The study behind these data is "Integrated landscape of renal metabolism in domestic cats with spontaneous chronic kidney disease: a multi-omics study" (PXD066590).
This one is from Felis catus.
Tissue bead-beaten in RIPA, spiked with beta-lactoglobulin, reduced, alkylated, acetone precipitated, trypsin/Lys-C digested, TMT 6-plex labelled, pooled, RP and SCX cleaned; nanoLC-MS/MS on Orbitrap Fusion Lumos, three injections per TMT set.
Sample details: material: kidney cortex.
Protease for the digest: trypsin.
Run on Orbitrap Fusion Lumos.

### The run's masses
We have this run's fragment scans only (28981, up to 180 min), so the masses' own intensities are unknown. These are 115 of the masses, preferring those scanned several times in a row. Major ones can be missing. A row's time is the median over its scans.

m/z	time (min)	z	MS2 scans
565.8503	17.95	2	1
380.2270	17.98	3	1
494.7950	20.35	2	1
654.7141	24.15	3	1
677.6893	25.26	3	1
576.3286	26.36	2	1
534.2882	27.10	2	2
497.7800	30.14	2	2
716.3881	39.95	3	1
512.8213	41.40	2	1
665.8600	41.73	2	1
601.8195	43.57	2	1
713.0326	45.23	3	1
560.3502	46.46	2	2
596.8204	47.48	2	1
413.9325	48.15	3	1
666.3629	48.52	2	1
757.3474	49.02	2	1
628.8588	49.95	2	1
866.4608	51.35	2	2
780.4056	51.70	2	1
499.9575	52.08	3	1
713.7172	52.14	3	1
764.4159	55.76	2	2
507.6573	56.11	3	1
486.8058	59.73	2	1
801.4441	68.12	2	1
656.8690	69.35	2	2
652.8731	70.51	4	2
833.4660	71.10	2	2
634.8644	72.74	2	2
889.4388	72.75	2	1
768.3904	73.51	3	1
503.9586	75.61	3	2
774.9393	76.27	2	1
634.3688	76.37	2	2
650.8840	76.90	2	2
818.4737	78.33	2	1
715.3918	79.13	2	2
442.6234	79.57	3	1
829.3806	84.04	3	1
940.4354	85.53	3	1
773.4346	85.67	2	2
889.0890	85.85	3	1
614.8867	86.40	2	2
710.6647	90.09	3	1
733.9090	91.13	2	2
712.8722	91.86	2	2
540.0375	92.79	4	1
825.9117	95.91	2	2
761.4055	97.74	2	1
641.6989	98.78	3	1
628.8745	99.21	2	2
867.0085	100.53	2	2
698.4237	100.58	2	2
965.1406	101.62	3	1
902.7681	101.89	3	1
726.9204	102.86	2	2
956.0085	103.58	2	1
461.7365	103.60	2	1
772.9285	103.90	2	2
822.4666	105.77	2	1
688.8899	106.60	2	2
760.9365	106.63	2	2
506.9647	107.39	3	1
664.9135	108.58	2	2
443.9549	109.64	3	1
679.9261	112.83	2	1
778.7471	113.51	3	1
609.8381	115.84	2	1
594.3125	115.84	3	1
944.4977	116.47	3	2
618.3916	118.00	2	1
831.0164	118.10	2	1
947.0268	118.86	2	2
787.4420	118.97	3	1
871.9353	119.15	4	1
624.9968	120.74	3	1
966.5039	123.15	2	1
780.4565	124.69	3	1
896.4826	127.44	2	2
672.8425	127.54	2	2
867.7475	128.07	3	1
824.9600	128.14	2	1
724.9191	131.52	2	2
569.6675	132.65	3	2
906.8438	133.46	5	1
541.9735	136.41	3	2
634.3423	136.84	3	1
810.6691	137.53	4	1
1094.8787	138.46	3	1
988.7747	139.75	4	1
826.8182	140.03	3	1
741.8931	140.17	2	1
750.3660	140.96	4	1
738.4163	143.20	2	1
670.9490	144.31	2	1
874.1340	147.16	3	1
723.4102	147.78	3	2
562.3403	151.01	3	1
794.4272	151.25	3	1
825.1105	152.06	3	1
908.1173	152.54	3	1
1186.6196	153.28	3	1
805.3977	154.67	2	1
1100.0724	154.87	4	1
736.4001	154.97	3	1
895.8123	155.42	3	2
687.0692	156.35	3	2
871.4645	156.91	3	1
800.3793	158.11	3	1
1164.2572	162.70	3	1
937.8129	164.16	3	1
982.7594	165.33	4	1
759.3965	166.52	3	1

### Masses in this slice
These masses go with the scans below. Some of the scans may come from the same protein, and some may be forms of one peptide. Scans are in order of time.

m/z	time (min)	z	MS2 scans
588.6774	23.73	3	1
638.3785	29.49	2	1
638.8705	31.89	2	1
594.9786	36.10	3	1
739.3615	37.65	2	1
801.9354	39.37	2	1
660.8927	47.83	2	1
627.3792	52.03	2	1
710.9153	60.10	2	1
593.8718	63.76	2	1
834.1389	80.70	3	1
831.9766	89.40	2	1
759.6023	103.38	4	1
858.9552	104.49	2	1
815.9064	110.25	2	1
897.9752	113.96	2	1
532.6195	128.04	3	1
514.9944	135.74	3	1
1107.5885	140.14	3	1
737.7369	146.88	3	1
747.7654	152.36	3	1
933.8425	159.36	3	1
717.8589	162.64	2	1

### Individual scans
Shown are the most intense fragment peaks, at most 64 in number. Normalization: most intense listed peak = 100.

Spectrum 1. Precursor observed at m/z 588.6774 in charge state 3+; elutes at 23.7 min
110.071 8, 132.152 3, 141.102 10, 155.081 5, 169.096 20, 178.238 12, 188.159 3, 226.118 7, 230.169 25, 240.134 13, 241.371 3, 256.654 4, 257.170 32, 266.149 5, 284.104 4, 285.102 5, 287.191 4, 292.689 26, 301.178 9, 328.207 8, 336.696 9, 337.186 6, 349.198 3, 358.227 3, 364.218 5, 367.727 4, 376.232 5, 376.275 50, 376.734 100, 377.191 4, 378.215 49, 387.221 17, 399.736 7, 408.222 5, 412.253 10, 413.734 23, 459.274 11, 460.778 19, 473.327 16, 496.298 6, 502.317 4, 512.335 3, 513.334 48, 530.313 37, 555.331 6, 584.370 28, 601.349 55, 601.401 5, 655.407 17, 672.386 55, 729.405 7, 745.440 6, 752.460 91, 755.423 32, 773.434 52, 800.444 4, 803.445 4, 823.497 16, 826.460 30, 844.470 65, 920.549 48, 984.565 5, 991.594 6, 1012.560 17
Peptide candidates:
1) (+229.16)-GATAAATAPAPAAHK(+229.16) (99%)
From: H15 domain-containing protein (H1-10, A0ABI7WWL9)
Labelled peaks: 110.071 imm. H; 141.102 internal AP-CO; 169.096 internal AP; 230.169 tag ion; 240.134 internal APA; 257.170 y2++; 266.149 internal PAP; 287.191 b1; 292.689 y3++; 328.207 y4++; 337.186 internal APAP; 358.227 b2; 376.275 y1; 376.734 y5++; 377.191 internal PAAH; 408.222 internal PAPAA; 412.253 y6++; 459.274 b3; 460.778 y7++; 496.298 y8++; 502.317 a4; 513.334 y2; 530.313 b4; 584.370 y3; 601.349 b5; 655.407 y4; 672.386 b6; 745.440 a7; 752.460 y5; 755.423 b7-H2O; 773.434 b7; 823.497 y6; 826.460 b8-H2O; 844.470 b8; 920.549 y7; 984.565 a10; 991.594 y8; 1012.560 b10

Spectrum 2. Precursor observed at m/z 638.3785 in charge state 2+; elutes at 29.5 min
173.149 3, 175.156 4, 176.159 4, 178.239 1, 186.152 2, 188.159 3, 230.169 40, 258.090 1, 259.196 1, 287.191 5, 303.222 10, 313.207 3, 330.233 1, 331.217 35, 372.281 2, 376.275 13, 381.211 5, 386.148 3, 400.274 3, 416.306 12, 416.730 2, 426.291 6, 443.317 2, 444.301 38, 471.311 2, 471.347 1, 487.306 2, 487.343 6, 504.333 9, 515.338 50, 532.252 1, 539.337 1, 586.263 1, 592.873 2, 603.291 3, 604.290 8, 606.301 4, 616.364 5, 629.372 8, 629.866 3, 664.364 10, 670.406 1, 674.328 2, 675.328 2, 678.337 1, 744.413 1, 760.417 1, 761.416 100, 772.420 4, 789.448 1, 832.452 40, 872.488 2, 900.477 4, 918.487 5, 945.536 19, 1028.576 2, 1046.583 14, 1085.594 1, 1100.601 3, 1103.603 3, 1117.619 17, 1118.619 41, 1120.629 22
Peptide candidates:
1) (+229.16)-TIAPC(+57.02)QK(+229.16) (99%)
From: Stress-70 protein, mitochondrial (HSPA9, A0ABI7Z9Y6)
Labelled peaks: 230.169 tag ion; 258.090 internal PC(+57.02); 303.222 a1; 331.217 b1; 376.275 y1; 381.211 y4++; 386.148 internal PC(+57.02)Q; 416.306 a2; 416.730 y5++; 426.291 b2-H2O; 444.301 b2; 487.306 y2-NH3; 487.343 a3; 504.333 y2; 515.338 b3; 629.372 parent-H2O++; 629.866 parent-NH3++; 664.364 y3; 761.416 y4; 772.420 b5; 832.452 y5; 872.488 a6; 900.477 b6; 945.536 y6

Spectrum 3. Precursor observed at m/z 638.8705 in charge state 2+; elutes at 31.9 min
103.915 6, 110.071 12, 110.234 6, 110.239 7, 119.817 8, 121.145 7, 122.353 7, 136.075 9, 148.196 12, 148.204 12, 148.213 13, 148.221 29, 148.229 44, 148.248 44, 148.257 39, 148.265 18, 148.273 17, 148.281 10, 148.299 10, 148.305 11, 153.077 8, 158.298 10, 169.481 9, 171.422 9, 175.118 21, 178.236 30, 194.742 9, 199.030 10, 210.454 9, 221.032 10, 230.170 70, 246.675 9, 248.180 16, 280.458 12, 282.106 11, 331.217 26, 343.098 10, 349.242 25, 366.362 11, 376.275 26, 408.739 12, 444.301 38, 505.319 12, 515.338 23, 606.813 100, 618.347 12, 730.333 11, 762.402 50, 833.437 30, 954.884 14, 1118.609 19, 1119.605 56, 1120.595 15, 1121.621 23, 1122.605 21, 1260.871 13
Relative to scan 2, this peptide measures about 0.98 Da heavier. The peaks in common include that scan's b1, b2, b3 and y1. Moved by the same mass: that scan's y2 to 505.319, y4 to 762.402, y5 to 833.437.
Peptide candidates:
1) (+229.16)-TIAPC(+57.02)Q(+0.98)K(+229.16) (98%)
From: Stress-70 protein, mitochondrial (HSPA9, A0ABI7Z9Y6)
Labelled peaks: 230.170 tag ion; 331.217 b1; 376.275 y1; 444.301 b2; 505.319 y2; 515.338 b3; 762.402 y4; 833.437 y5

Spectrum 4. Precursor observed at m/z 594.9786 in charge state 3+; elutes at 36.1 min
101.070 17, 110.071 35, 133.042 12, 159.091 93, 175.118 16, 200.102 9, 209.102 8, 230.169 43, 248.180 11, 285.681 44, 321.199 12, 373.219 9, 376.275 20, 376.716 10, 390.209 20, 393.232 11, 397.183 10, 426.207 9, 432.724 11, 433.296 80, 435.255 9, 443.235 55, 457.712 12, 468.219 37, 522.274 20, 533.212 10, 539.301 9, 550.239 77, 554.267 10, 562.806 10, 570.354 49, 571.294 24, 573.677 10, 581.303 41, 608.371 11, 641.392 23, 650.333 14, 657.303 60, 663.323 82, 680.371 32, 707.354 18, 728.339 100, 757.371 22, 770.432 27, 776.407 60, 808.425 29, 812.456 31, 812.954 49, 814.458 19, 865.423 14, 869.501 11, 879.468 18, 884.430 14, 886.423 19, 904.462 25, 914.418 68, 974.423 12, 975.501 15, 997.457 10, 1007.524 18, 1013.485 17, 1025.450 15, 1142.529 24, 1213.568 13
Peptide candidates:
1) (+229.16)-ASN(-17.03)GDAWVEAHGK(+229.16) (70%)
From: Stress-70 protein, mitochondrial (HSPA9, A0ABI7Z9Y6), if the peptide is right
Labelled peaks: 110.071 imm. H; 159.091 imm. W; 209.102 internal AH; 230.169 tag ion; 285.681 y3++; 321.199 y4++; 376.275 y1; 376.716 y5-H2O++; 433.296 y2; 435.255 y6++; 570.354 y3; 641.392 y4; 657.303 b5; 728.339 b6; 770.432 y5; 869.501 y6; 886.423 a7; 914.418 b7; 1013.485 b8; 1142.529 b9; 1213.568 b10

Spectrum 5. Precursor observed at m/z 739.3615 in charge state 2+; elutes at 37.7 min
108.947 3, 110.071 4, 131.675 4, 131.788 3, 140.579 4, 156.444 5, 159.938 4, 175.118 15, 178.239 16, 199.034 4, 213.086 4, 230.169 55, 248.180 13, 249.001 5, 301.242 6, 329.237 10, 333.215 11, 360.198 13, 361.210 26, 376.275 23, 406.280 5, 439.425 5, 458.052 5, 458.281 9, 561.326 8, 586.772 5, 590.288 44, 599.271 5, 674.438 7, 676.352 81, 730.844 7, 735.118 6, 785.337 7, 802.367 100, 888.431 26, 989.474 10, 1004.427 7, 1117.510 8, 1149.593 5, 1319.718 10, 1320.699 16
Peptide candidates:
1) (+229.16)-MLSDPDTEANR (99%)
From: Platelet endothelial cell adhesion molecule (PECAM1, A0ABI7ZV61)
Labelled peaks: 175.118 y1; 213.086 internal DP; 230.169 tag ion; 333.215 a1; 360.198 y3; 361.210 b1; 561.326 b3; 590.288 y5; 676.352 b4; 730.844 parent-NH3++; 785.337 y7-NH3; 802.367 y7; 888.431 b6; 989.474 b7; 1004.427 y9; 1117.510 y10

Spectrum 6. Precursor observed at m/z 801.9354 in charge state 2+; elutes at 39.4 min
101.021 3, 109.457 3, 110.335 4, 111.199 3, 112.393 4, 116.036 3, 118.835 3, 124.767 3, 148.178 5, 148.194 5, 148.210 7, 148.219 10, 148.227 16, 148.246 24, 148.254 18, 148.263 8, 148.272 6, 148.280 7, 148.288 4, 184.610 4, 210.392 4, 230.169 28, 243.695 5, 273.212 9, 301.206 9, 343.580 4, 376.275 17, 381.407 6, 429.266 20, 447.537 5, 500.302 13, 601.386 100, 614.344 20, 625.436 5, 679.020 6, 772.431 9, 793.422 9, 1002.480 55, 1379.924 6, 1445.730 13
Peptide candidates:
1) (+229.16)-RGEEWDPQK(+229.16) (65%)
From: Sperm associated antigen 7 (SPAG7, A0ABI7ZT83), if the peptide is right
Labelled peaks: 230.169 tag ion; 376.275 y1; 601.386 y3; 793.422 parent-NH3++; 1002.480 b6

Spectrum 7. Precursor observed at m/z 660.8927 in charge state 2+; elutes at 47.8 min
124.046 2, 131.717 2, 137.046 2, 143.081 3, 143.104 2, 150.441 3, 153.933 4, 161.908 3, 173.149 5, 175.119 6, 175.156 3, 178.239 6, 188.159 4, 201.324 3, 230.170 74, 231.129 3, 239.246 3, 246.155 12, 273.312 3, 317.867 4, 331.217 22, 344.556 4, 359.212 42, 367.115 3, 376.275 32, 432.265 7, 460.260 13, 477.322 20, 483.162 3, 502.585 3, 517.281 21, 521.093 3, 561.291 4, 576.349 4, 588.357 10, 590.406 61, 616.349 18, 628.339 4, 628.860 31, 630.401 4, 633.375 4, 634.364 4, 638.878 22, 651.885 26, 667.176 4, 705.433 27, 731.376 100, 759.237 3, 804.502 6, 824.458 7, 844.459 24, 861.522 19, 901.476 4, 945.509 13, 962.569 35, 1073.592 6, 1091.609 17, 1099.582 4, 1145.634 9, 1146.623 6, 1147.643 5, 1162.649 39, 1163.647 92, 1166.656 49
Peptide candidates:
1) (+229.16)-ETGVDLTK(+229.16) (99%)
From: Stress-70 protein, mitochondrial (HSPA9, A0ABI7Z9Y6)
Labelled peaks: 230.170 tag ion; 331.217 a1; 359.212 b1; 376.275 y1; 432.265 a2; 460.260 b2; 477.322 y2; 517.281 b3; 588.357 a4; 590.406 y3; 616.349 b4; 651.885 parent-H2O++; 705.433 y4; 731.376 b5; 804.502 y5; 844.459 b6; 861.522 y6; 945.509 b7; 962.569 y7

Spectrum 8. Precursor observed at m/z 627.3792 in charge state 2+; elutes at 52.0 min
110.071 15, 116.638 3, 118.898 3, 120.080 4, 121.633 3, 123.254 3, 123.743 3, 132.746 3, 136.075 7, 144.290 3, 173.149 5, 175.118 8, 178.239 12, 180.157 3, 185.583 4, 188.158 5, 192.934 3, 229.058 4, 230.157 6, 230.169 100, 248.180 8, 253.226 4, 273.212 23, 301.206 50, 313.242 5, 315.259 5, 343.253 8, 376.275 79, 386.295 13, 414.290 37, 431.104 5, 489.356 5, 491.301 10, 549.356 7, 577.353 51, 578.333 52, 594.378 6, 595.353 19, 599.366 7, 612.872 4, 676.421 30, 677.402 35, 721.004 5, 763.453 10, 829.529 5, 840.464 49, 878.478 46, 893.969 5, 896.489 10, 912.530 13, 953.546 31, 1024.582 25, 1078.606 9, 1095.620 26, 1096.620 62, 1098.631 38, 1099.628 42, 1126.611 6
Peptide candidates:
1) (+229.16)-ALYVSDK(+229.16) (99%)
From: 10-formyltetrahydrofolate dehydrogenase (ALDH1L1, A0ABI7XFW3)
Labelled peaks: 136.075 imm. Y; 230.169 tag ion; 273.212 a1; 301.206 b1; 376.275 y1; 386.295 a2; 414.290 b2; 491.301 y2; 549.356 a3; 577.353 b3; 578.333 y3; 676.421 b4; 677.402 y4; 763.453 b5; 840.464 y5; 878.478 b6; 953.546 y6

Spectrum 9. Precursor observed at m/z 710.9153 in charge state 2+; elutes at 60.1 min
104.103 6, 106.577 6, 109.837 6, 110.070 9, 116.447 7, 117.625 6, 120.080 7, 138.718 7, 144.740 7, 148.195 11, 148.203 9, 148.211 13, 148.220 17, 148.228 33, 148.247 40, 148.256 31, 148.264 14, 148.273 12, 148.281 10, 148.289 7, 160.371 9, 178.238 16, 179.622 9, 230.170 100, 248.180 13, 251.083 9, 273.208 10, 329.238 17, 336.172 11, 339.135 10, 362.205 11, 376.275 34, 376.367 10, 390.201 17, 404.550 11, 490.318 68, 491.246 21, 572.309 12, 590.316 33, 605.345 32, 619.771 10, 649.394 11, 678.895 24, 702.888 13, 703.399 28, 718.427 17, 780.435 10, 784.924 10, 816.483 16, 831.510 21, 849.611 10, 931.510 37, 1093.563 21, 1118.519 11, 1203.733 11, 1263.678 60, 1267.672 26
Peptide candidates:
1) (+229.16)-C(+57.02)TVILN(+0.98)NK(+229.16) (99%)
From: Platelet endothelial cell adhesion molecule (PECAM1, A0ABI7ZV61)
Labelled peaks: 230.170 tag ion; 362.205 a1; 376.275 y1; 390.201 b1; 490.318 y2; 491.246 b2; 572.309 b3-H2O; 590.316 b3; 605.345 y3; 703.399 b4; 718.427 y4; 816.483 b5; 831.510 y5; 931.510 b6

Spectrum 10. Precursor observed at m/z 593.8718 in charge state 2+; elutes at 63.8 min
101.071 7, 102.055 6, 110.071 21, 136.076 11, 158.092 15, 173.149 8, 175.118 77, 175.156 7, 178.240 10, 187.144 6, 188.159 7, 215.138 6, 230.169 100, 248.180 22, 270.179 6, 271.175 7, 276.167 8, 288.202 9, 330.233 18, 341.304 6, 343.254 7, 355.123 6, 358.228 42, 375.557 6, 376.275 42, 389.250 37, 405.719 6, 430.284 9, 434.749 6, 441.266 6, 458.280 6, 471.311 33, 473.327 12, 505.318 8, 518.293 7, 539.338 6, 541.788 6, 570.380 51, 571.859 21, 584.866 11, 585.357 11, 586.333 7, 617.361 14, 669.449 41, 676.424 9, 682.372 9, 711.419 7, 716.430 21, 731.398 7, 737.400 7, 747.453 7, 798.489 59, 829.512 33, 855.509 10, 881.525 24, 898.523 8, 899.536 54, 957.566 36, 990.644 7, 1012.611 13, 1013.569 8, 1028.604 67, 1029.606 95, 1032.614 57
Peptide candidates:
1) (+229.16)-QLVVETIR (99%)
From: H15 domain-containing protein (H1-10, A0ABI7WWL9)
Labelled peaks: 101.071 imm. Q; 102.055 imm. E; 158.092 y1-NH3; 175.118 y1; 187.144 internal TI-CO; 215.138 internal TI; 230.169 tag ion; 271.175 y2-NH3; 288.202 y2; 330.233 a1; 358.228 b1; 389.250 y3; 441.266 internal LVVE; 471.311 b2; 518.293 y4; 570.380 b3; 584.866 parent-H2O++; 585.357 parent-NH3++; 617.361 y5; 669.449 b4; 716.430 y6; 798.489 b5; 829.512 y7; 881.525 b6-H2O; 899.536 b6

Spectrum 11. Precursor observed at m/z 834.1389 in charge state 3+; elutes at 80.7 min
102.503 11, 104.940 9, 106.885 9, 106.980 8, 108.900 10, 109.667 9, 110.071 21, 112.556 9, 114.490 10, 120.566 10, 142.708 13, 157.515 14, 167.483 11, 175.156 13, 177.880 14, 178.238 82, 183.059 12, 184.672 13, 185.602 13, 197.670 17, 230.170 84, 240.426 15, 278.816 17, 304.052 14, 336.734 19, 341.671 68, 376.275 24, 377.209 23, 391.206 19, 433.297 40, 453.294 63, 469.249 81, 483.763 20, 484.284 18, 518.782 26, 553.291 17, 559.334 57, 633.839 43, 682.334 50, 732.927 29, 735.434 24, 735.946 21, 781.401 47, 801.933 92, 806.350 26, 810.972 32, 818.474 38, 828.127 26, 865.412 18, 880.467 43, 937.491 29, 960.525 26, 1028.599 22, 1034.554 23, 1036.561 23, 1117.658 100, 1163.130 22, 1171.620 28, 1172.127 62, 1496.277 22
Peptide candidates:
1) (+229.16)-EGHEVVGVFTVPDK(+229.16)DGK(+229.16) (99%)
From: 10-formyltetrahydrofolate dehydrogenase (ALDH1L1, A0ABI7XFW3)
Labelled peaks: 110.071 imm. H; 230.170 tag ion; 341.671 b4++; 376.275 y1; 391.206 b5++; 433.297 y2; 453.294 y4++; 469.249 b7++; 518.782 b8++; 553.291 b3; 559.334 y6++; 633.839 b10-H2O++; 682.334 b4; 732.927 y9++; 781.401 b5; 810.972 y11++; 828.127 parent-H2O+++; 880.467 b6; 937.491 b7; 1034.554 b15++; 1036.561 b8; 1117.658 y6

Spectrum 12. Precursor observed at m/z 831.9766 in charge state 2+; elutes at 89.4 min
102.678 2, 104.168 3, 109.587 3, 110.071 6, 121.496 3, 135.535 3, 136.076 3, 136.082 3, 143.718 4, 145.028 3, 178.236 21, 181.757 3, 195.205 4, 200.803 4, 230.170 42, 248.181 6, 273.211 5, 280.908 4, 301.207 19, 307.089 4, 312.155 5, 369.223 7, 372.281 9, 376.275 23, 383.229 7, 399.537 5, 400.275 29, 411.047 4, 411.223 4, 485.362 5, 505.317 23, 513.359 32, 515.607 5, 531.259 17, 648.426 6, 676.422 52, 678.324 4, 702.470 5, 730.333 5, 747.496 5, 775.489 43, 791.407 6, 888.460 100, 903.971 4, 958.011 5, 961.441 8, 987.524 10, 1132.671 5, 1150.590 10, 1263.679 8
Peptide candidates:
1) (+229.16)-AVLYVPGNDEK(+229.16) (99%)
From: Citramalyl-CoA lyase (CLYBL, A0ABI7WN51)
Labelled peaks: 136.076 imm. Y; 230.170 tag ion; 273.211 a1; 301.207 b1; 372.281 a2; 376.275 y1; 400.275 b2; 485.362 a3; 505.317 y2; 513.359 b3; 648.426 a4; 676.422 b4; 747.496 a5; 775.489 b5; 791.407 y5; 888.460 y6; 987.524 y7; 1150.590 y8; 1263.679 y9

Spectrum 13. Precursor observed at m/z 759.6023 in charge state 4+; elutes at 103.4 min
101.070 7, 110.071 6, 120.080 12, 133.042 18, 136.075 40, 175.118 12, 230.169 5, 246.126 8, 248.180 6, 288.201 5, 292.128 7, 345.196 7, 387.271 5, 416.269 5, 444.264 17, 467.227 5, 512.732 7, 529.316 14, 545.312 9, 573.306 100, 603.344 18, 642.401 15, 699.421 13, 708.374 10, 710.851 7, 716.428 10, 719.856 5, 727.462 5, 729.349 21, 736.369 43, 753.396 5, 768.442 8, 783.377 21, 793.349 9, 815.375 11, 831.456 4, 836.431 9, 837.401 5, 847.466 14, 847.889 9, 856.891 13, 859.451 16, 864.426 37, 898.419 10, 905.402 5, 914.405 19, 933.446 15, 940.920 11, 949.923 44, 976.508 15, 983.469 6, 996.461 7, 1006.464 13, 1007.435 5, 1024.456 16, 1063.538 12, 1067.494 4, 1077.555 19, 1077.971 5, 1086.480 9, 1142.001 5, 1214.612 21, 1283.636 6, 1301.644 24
Peptide candidates:
1) (+229.16)-DVEYQC(+57.02)IADNC(+57.02)HSHTEMISEVLR (99%)
From: Platelet endothelial cell adhesion molecule (PECAM1, A0ABI7ZV61)
Labelled peaks: 101.070 imm. Q; 110.071 imm. H; 133.042 imm. C(cam); 136.075 imm. Y; 175.118 y1; 230.169 tag ion; 288.201 y2; 292.128 internal YQ; 345.196 b1; 387.271 y3; 416.269 a2; 444.264 b2; 545.312 a3; 573.306 b3; 603.344 y5; 708.374 a4; 710.851 y12-H2O++; 716.428 y6; 719.856 y12++; 736.369 b4; 836.431 a5; 847.466 y7; 847.889 y14-H2O++; 856.891 y14++; 864.426 b5; 905.402 y15-H2O++; 914.405 y15++; 940.920 y16-H2O++; 949.923 y16++; 976.508 y8; 996.461 a6; 1006.464 y17++; 1007.435 b6-NH3; 1024.456 b6; 1077.555 y9; 1077.971 y18-NH3++; 1086.480 y18++; 1142.001 y19-NH3++; 1214.612 y10; 1283.636 y11-H2O; 1301.644 y11

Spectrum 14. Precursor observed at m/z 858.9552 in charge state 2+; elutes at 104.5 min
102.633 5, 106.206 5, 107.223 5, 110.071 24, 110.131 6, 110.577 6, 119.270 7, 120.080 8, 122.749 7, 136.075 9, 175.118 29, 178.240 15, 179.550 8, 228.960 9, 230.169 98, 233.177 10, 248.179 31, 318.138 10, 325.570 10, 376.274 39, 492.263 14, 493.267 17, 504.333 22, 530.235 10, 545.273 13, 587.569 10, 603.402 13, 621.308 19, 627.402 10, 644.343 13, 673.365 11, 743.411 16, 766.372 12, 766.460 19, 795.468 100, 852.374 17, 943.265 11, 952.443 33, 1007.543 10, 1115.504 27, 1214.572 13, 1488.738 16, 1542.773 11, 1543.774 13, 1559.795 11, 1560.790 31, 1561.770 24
Peptide candidates:
1) (+229.16)-FDEAC(+57.02)VYVQK(+229.16) (99%)
From: Tetratricopeptide repeat domain 19 (TTC19, A0ABI7ZL88)
Labelled peaks: 120.080 imm. F; 136.075 imm. Y; 230.169 tag ion; 376.274 y1; 492.263 b2; 504.333 y2; 603.402 y3; 621.308 b3; 766.460 y4; 852.374 b5

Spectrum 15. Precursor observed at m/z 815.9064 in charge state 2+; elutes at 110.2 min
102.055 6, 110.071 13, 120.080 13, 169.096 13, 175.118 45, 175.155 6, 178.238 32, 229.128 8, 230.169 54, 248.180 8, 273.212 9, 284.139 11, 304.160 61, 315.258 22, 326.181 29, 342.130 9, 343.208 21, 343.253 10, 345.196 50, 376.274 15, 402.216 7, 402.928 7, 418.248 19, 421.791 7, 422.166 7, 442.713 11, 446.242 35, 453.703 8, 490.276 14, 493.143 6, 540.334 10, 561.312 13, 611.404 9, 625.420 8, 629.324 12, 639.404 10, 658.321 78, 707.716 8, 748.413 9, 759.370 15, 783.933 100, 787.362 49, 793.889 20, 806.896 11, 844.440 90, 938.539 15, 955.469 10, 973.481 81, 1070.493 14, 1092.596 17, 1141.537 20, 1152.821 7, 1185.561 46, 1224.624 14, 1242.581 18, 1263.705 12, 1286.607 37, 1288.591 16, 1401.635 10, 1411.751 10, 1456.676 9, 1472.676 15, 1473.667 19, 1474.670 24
Peptide candidates:
1) (+229.16)-DTPDEPWAFPAR (99%)
From: Staphylococcal nuclease domain-containing protein (SND1, A0ABI7WSD9)
Labelled peaks: 102.055 imm. E; 120.080 imm. F; 169.096 internal PA; 175.118 y1; 229.128 y2-NH3; 230.169 tag ion; 284.139 internal PW; 326.181 y3-NH3; 342.130 internal PDE; 343.208 y3; 345.196 b1; 418.248 a2; 446.242 b2; 490.276 y4; 561.312 y5; 658.321 b4; 759.370 a5; 787.362 b5; 806.896 parent-H2O++; 844.440 y7; 955.469 y8-H2O; 973.481 y8; 1070.493 b7; 1141.537 b8; 1185.561 y10; 1286.607 y11; 1288.591 b9; 1456.676 b11

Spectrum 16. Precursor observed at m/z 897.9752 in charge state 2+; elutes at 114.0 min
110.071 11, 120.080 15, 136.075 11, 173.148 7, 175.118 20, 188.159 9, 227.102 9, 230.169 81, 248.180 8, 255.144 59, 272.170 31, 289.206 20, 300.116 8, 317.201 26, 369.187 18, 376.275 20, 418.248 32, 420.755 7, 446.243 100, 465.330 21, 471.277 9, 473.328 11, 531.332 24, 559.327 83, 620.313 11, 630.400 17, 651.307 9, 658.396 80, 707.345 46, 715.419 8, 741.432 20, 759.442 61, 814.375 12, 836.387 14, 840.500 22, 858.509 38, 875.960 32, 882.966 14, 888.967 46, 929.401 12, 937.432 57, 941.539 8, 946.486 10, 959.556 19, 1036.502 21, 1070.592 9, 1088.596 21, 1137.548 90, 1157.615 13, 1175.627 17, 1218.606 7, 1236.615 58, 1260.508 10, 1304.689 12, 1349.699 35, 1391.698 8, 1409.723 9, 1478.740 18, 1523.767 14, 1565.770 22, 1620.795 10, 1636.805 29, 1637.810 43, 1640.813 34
Peptide candidates:
1) (+229.16)-SELVTVTESFSNPR (99%)
From: Platelet endothelial cell adhesion molecule (PECAM1, A0ABI7ZV61)
Labelled peaks: 120.080 imm. F; 175.118 y1; 230.169 tag ion; 255.144 y2-NH3; 272.170 y2; 289.206 a1; 317.201 b1; 369.187 y3-NH3; 418.248 a2; 446.243 b2; 531.332 a3; 559.327 b3; 620.313 y5; 630.400 a4; 658.396 b4; 707.345 y6; 741.432 b5-H2O; 759.442 b5; 836.387 y7; 840.500 b6-H2O; 858.509 b6; 888.967 parent-H2O++; 937.432 y8; 941.539 b7-H2O; 959.556 b7; 1036.502 y9; 1070.592 b8-H2O; 1088.596 b8; 1137.548 y10; 1157.615 b9-H2O; 1175.627 b9; 1218.606 y11-H2O; 1236.615 y11; 1304.689 b10-H2O; 1349.699 y12; 1409.723 b11; 1478.740 y13; 1523.767 b12

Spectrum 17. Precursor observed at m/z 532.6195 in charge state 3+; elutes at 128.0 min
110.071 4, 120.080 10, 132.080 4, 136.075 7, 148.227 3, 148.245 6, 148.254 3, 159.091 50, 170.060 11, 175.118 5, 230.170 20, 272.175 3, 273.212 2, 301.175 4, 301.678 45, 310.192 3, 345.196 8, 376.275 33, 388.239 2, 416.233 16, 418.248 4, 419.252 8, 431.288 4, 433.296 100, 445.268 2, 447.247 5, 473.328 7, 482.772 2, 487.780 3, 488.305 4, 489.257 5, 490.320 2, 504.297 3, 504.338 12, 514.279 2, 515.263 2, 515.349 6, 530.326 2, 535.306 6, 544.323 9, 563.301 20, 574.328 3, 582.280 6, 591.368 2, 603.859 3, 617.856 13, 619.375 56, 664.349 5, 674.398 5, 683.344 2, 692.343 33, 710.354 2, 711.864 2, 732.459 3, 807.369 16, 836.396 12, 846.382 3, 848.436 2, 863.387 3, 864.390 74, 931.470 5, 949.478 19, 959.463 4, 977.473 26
Peptide candidates:
1) (+229.16)-DAFEN(+0.98)GLWGK(+229.16) (99%)
From: 10-formyltetrahydrofolate dehydrogenase (ALDH1L1, A0ABI7XFW3)
Labelled peaks: 120.080 imm. F; 159.091 imm. W; 230.170 tag ion; 301.678 y3-NH3++; 310.192 y3++; 345.196 b1; 376.275 y1; 388.239 a2; 416.233 b2; 433.296 y2; 535.306 a3; 563.301 b3; 619.375 y3; 664.349 a4; 692.343 b4; 732.459 y4; 807.369 b5; 836.396 a6; 846.382 b6-H2O; 864.390 b6; 949.478 a7; 959.463 b7-H2O; 977.473 b7

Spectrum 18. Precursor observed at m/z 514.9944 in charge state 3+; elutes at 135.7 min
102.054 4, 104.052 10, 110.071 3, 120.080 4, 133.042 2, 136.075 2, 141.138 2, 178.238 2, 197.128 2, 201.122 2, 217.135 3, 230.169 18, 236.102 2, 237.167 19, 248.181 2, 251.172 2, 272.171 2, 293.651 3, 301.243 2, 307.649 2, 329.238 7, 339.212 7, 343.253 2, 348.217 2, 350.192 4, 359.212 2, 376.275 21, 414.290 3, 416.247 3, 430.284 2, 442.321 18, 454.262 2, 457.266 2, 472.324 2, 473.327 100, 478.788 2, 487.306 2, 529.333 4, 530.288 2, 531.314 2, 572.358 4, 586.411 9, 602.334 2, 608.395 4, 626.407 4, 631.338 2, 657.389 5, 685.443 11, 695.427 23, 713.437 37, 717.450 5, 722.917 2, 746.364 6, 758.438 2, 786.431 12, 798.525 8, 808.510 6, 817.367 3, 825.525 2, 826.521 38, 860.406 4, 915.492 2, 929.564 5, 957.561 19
Peptide candidates:
1) (+229.16)-VLPSSLMLPK(+229.16) (99%)
From: Citramalyl-CoA lyase (CLYBL, A0ABI7WN51)
Labelled peaks: 104.052 imm. M; 201.122 internal SL; 230.169 tag ion; 237.167 y2++; 301.243 a1; 329.238 b1; 376.275 y1; 442.321 b2; 473.327 y2; 586.411 y3; 608.395 b4-H2O; 626.407 b4; 685.443 a5; 695.427 b5-H2O; 713.437 b5; 717.450 y4; 798.525 a6; 808.510 b6-H2O; 826.521 b6; 929.564 a7; 957.561 b7

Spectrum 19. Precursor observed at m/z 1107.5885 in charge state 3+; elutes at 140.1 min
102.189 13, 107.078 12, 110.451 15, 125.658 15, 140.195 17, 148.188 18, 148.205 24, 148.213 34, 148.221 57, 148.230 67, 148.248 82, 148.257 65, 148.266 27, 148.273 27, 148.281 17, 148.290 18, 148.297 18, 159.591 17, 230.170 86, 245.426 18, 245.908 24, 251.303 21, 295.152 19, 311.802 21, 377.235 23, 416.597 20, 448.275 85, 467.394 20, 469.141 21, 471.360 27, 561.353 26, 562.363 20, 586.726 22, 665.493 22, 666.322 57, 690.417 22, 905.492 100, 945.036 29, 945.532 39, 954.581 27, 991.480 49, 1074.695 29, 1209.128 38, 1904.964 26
Peptide candidates:
1) (+229.16)-FAIQTDPNSNDGLVTVAK(+229.16)PIDFETNR (90%)
From: Cadherin-2 (CDH2, A0ABI7WKM7)
Labelled peaks: 230.170 tag ion; 377.235 b1; 448.275 b2; 561.353 b3; 666.322 y5; 905.492 b6; 945.036 y15++; 945.532 y15++ 13C; 991.480 y8

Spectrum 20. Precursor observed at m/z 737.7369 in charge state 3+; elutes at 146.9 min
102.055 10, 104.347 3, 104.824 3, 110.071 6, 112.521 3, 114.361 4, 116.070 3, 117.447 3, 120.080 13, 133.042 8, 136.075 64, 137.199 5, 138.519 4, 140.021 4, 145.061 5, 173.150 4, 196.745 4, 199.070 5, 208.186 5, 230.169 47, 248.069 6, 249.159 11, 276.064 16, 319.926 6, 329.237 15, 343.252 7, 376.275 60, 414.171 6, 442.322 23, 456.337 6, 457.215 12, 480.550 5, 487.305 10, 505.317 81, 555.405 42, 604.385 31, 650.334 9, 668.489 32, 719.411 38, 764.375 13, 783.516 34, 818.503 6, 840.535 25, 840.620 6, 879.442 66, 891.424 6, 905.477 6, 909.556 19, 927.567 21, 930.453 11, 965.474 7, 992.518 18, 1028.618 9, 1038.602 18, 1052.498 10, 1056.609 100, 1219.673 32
Peptide candidates:
1) (+229.16)-VILLDGSEYIC(+57.02)DVEK(+229.16) (99%)
From: FERM domain-containing protein (EPB41L3, A0ABI7W948)
Labelled peaks: 102.055 imm. E; 133.042 imm. C(cam); 136.075 imm. Y; 145.061 internal GS; 230.169 tag ion; 248.069 internal C(+57.02)D-CO; 276.064 internal C(+57.02)D; 329.237 b1; 376.275 y1; 442.322 b2; 487.305 y2-H2O; 505.317 y2; 555.405 b3; 604.385 y3; 668.489 b4; 719.411 y4; 783.516 b5; 840.535 b6; 879.442 y5; 909.556 b7-H2O; 927.567 b7; 992.518 y6; 1028.618 a8; 1038.602 b8-H2O; 1056.609 b8; 1219.673 b9

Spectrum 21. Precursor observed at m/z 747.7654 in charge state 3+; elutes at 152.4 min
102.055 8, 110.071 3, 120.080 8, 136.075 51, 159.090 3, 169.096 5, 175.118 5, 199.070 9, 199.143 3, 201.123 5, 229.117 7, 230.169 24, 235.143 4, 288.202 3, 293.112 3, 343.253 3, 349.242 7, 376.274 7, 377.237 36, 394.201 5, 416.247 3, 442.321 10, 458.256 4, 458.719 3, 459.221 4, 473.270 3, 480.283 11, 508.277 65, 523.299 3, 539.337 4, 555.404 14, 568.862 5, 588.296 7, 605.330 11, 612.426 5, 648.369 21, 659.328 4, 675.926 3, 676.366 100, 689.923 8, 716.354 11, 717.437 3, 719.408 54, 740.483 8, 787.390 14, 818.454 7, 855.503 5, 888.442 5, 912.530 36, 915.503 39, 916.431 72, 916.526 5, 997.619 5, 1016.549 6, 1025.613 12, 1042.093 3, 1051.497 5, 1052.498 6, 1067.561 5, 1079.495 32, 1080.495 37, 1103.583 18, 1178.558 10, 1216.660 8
Peptide candidates:
1) (+229.16)-LVIGQN(+0.98)GILSTPAVSC(+57.02)IIR (99%)
From: Phosphoglucomutase-1 (PGM1, A0ABI7YCI6)
Labelled peaks: 175.118 y1; 230.169 tag ion; 288.202 y2; 343.253 b1; 442.321 b2; 458.256 y8++; 555.404 b3; 612.426 b4; 740.483 b5; 818.454 y7; 855.503 b6; 912.530 b7; 915.503 y8; 997.619 a8; 1016.549 y9; 1025.613 b8; 1103.583 y10; 1216.660 y11

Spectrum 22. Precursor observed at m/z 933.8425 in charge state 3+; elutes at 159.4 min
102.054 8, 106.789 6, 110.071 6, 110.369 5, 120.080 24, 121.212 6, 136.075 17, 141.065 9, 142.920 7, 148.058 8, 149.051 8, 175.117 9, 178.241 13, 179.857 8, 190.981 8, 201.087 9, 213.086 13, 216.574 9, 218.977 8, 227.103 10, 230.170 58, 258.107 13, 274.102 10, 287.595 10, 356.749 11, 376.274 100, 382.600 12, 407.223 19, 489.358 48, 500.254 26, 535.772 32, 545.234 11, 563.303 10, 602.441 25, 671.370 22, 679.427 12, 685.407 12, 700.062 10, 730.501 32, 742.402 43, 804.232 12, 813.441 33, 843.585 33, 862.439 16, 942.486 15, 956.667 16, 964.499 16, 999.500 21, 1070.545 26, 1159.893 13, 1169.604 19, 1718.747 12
Peptide candidates:
1) (+229.16)-QGAGGAAAEGAVDETEAEIIQLLK(+229.16) (99%)
From: Tetratricopeptide repeat domain 19 (TTC19, A0ABI7ZL88)
Labelled peaks: 102.054 imm. E; 201.087 internal AE; 230.170 tag ion; 258.107 internal AEG; 376.274 y1; 489.358 y2; 602.441 y3; 671.370 b6; 685.407 y10-NH3++; 730.501 y4; 742.402 b7; 813.441 b8; 843.585 y5; 942.486 b9; 956.667 y6; 999.500 b10; 1070.545 b11; 1169.604 b12

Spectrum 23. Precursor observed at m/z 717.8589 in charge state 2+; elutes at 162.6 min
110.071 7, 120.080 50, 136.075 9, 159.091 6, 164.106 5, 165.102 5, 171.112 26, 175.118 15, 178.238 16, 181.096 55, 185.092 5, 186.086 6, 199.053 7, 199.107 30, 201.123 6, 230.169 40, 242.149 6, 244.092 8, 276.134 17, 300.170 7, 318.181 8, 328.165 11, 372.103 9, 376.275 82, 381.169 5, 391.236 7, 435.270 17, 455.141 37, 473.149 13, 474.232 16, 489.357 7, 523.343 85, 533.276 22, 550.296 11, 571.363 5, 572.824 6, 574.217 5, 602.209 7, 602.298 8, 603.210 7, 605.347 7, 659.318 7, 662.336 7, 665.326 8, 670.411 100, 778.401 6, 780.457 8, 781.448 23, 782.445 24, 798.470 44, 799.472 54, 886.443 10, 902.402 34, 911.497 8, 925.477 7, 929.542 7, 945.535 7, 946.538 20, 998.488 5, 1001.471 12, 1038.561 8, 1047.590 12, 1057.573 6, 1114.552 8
Peptide candidates: no peptide assigned

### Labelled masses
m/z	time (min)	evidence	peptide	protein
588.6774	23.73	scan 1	(+229.16)-GATAAATAPAPAAHK(+229.16)	H1-10
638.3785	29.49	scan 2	(+229.16)-TIAPC(+57.02)QK(+229.16)	HSPA9
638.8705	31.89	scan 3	(+229.16)-TIAPC(+57.02)Q(+0.98)K(+229.16)	HSPA9
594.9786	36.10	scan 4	(+229.16)-ASN(-17.03)GDAWVEAHGK(+229.16) (uncertain)	HSPA9, if the peptide is right
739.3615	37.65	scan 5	(+229.16)-MLSDPDTEANR	PECAM1
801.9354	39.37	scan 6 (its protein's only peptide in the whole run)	(+229.16)-RGEEWDPQK(+229.16) (uncertain)	SPAG7, if the peptide is right (rests on one peptide)
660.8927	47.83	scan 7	(+229.16)-ETGVDLTK(+229.16)	HSPA9
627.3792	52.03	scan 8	(+229.16)-ALYVSDK(+229.16)	ALDH1L1
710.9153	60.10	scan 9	(+229.16)-C(+57.02)TVILN(+0.98)NK(+229.16)	PECAM1
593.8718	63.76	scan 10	(+229.16)-QLVVETIR	H1-10
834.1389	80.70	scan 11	(+229.16)-EGHEVVGVFTVPDK(+229.16)DGK(+229.16)	ALDH1L1
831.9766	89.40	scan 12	(+229.16)-AVLYVPGNDEK(+229.16)	CLYBL
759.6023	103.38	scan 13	(+229.16)-DVEYQC(+57.02)IADNC(+57.02)HSHTEMISEVLR	PECAM1
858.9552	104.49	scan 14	(+229.16)-FDEAC(+57.02)VYVQK(+229.16)	TTC19
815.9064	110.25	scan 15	(+229.16)-DTPDEPWAFPAR	SND1
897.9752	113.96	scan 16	(+229.16)-SELVTVTESFSNPR	PECAM1
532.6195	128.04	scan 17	(+229.16)-DAFEN(+0.98)GLWGK(+229.16)	ALDH1L1
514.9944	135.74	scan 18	(+229.16)-VLPSSLMLPK(+229.16)	CLYBL
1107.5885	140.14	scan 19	(+229.16)-FAIQTDPNSNDGLVTVAK(+229.16)PIDFETNR	CDH2
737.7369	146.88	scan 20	(+229.16)-VILLDGSEYIC(+57.02)DVEK(+229.16)	EPB41L3
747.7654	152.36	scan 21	(+229.16)-LVIGQN(+0.98)GILSTPAVSC(+57.02)IIR	PGM1
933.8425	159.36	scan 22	(+229.16)-QGAGGAAAEGAVDETEAEIIQLLK(+229.16)	TTC19
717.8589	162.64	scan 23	not assigned	-

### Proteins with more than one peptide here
- Scans 1 and 10: 2 peptides of H15 domain-containing protein (H1-10, A0ABI7WWL9). These scans cover residues 50-57 and 129-143 of its 213 residues.
- Scans 2, 3 and 7: 2 peptides of Stress-70 protein, mitochondrial (HSPA9, A0ABI7Z9Y6). These scans cover residues 293-300 and 362-368 of its 679 residues. Scan 4 may belong here too.
- Scans 5, 9, 13 and 16: 4 peptides of Platelet endothelial cell adhesion molecule (PECAM1, A0ABI7ZV61). These scans cover residues 109-116, 224-237, 471-493 and 652-662 of its 764 residues.
- Scans 8, 11 and 17: 3 peptides of 10-formyltetrahydrofolate dehydrogenase (ALDH1L1, A0ABI7XFW3). These scans cover residues 22-38, 470-479 and 846-852 of its 902 residues.
- Scans 12 and 18: 2 peptides of Citramalyl-CoA lyase (CLYBL, A0ABI7WN51). These scans cover residues 138-148 and 219-228 of its 431 residues.
- Scans 14 and 22: 2 peptides of Tetratricopeptide repeat domain 19 (TTC19, A0ABI7ZL88). These scans cover residues 80-103 and 297-306 of its 377 residues.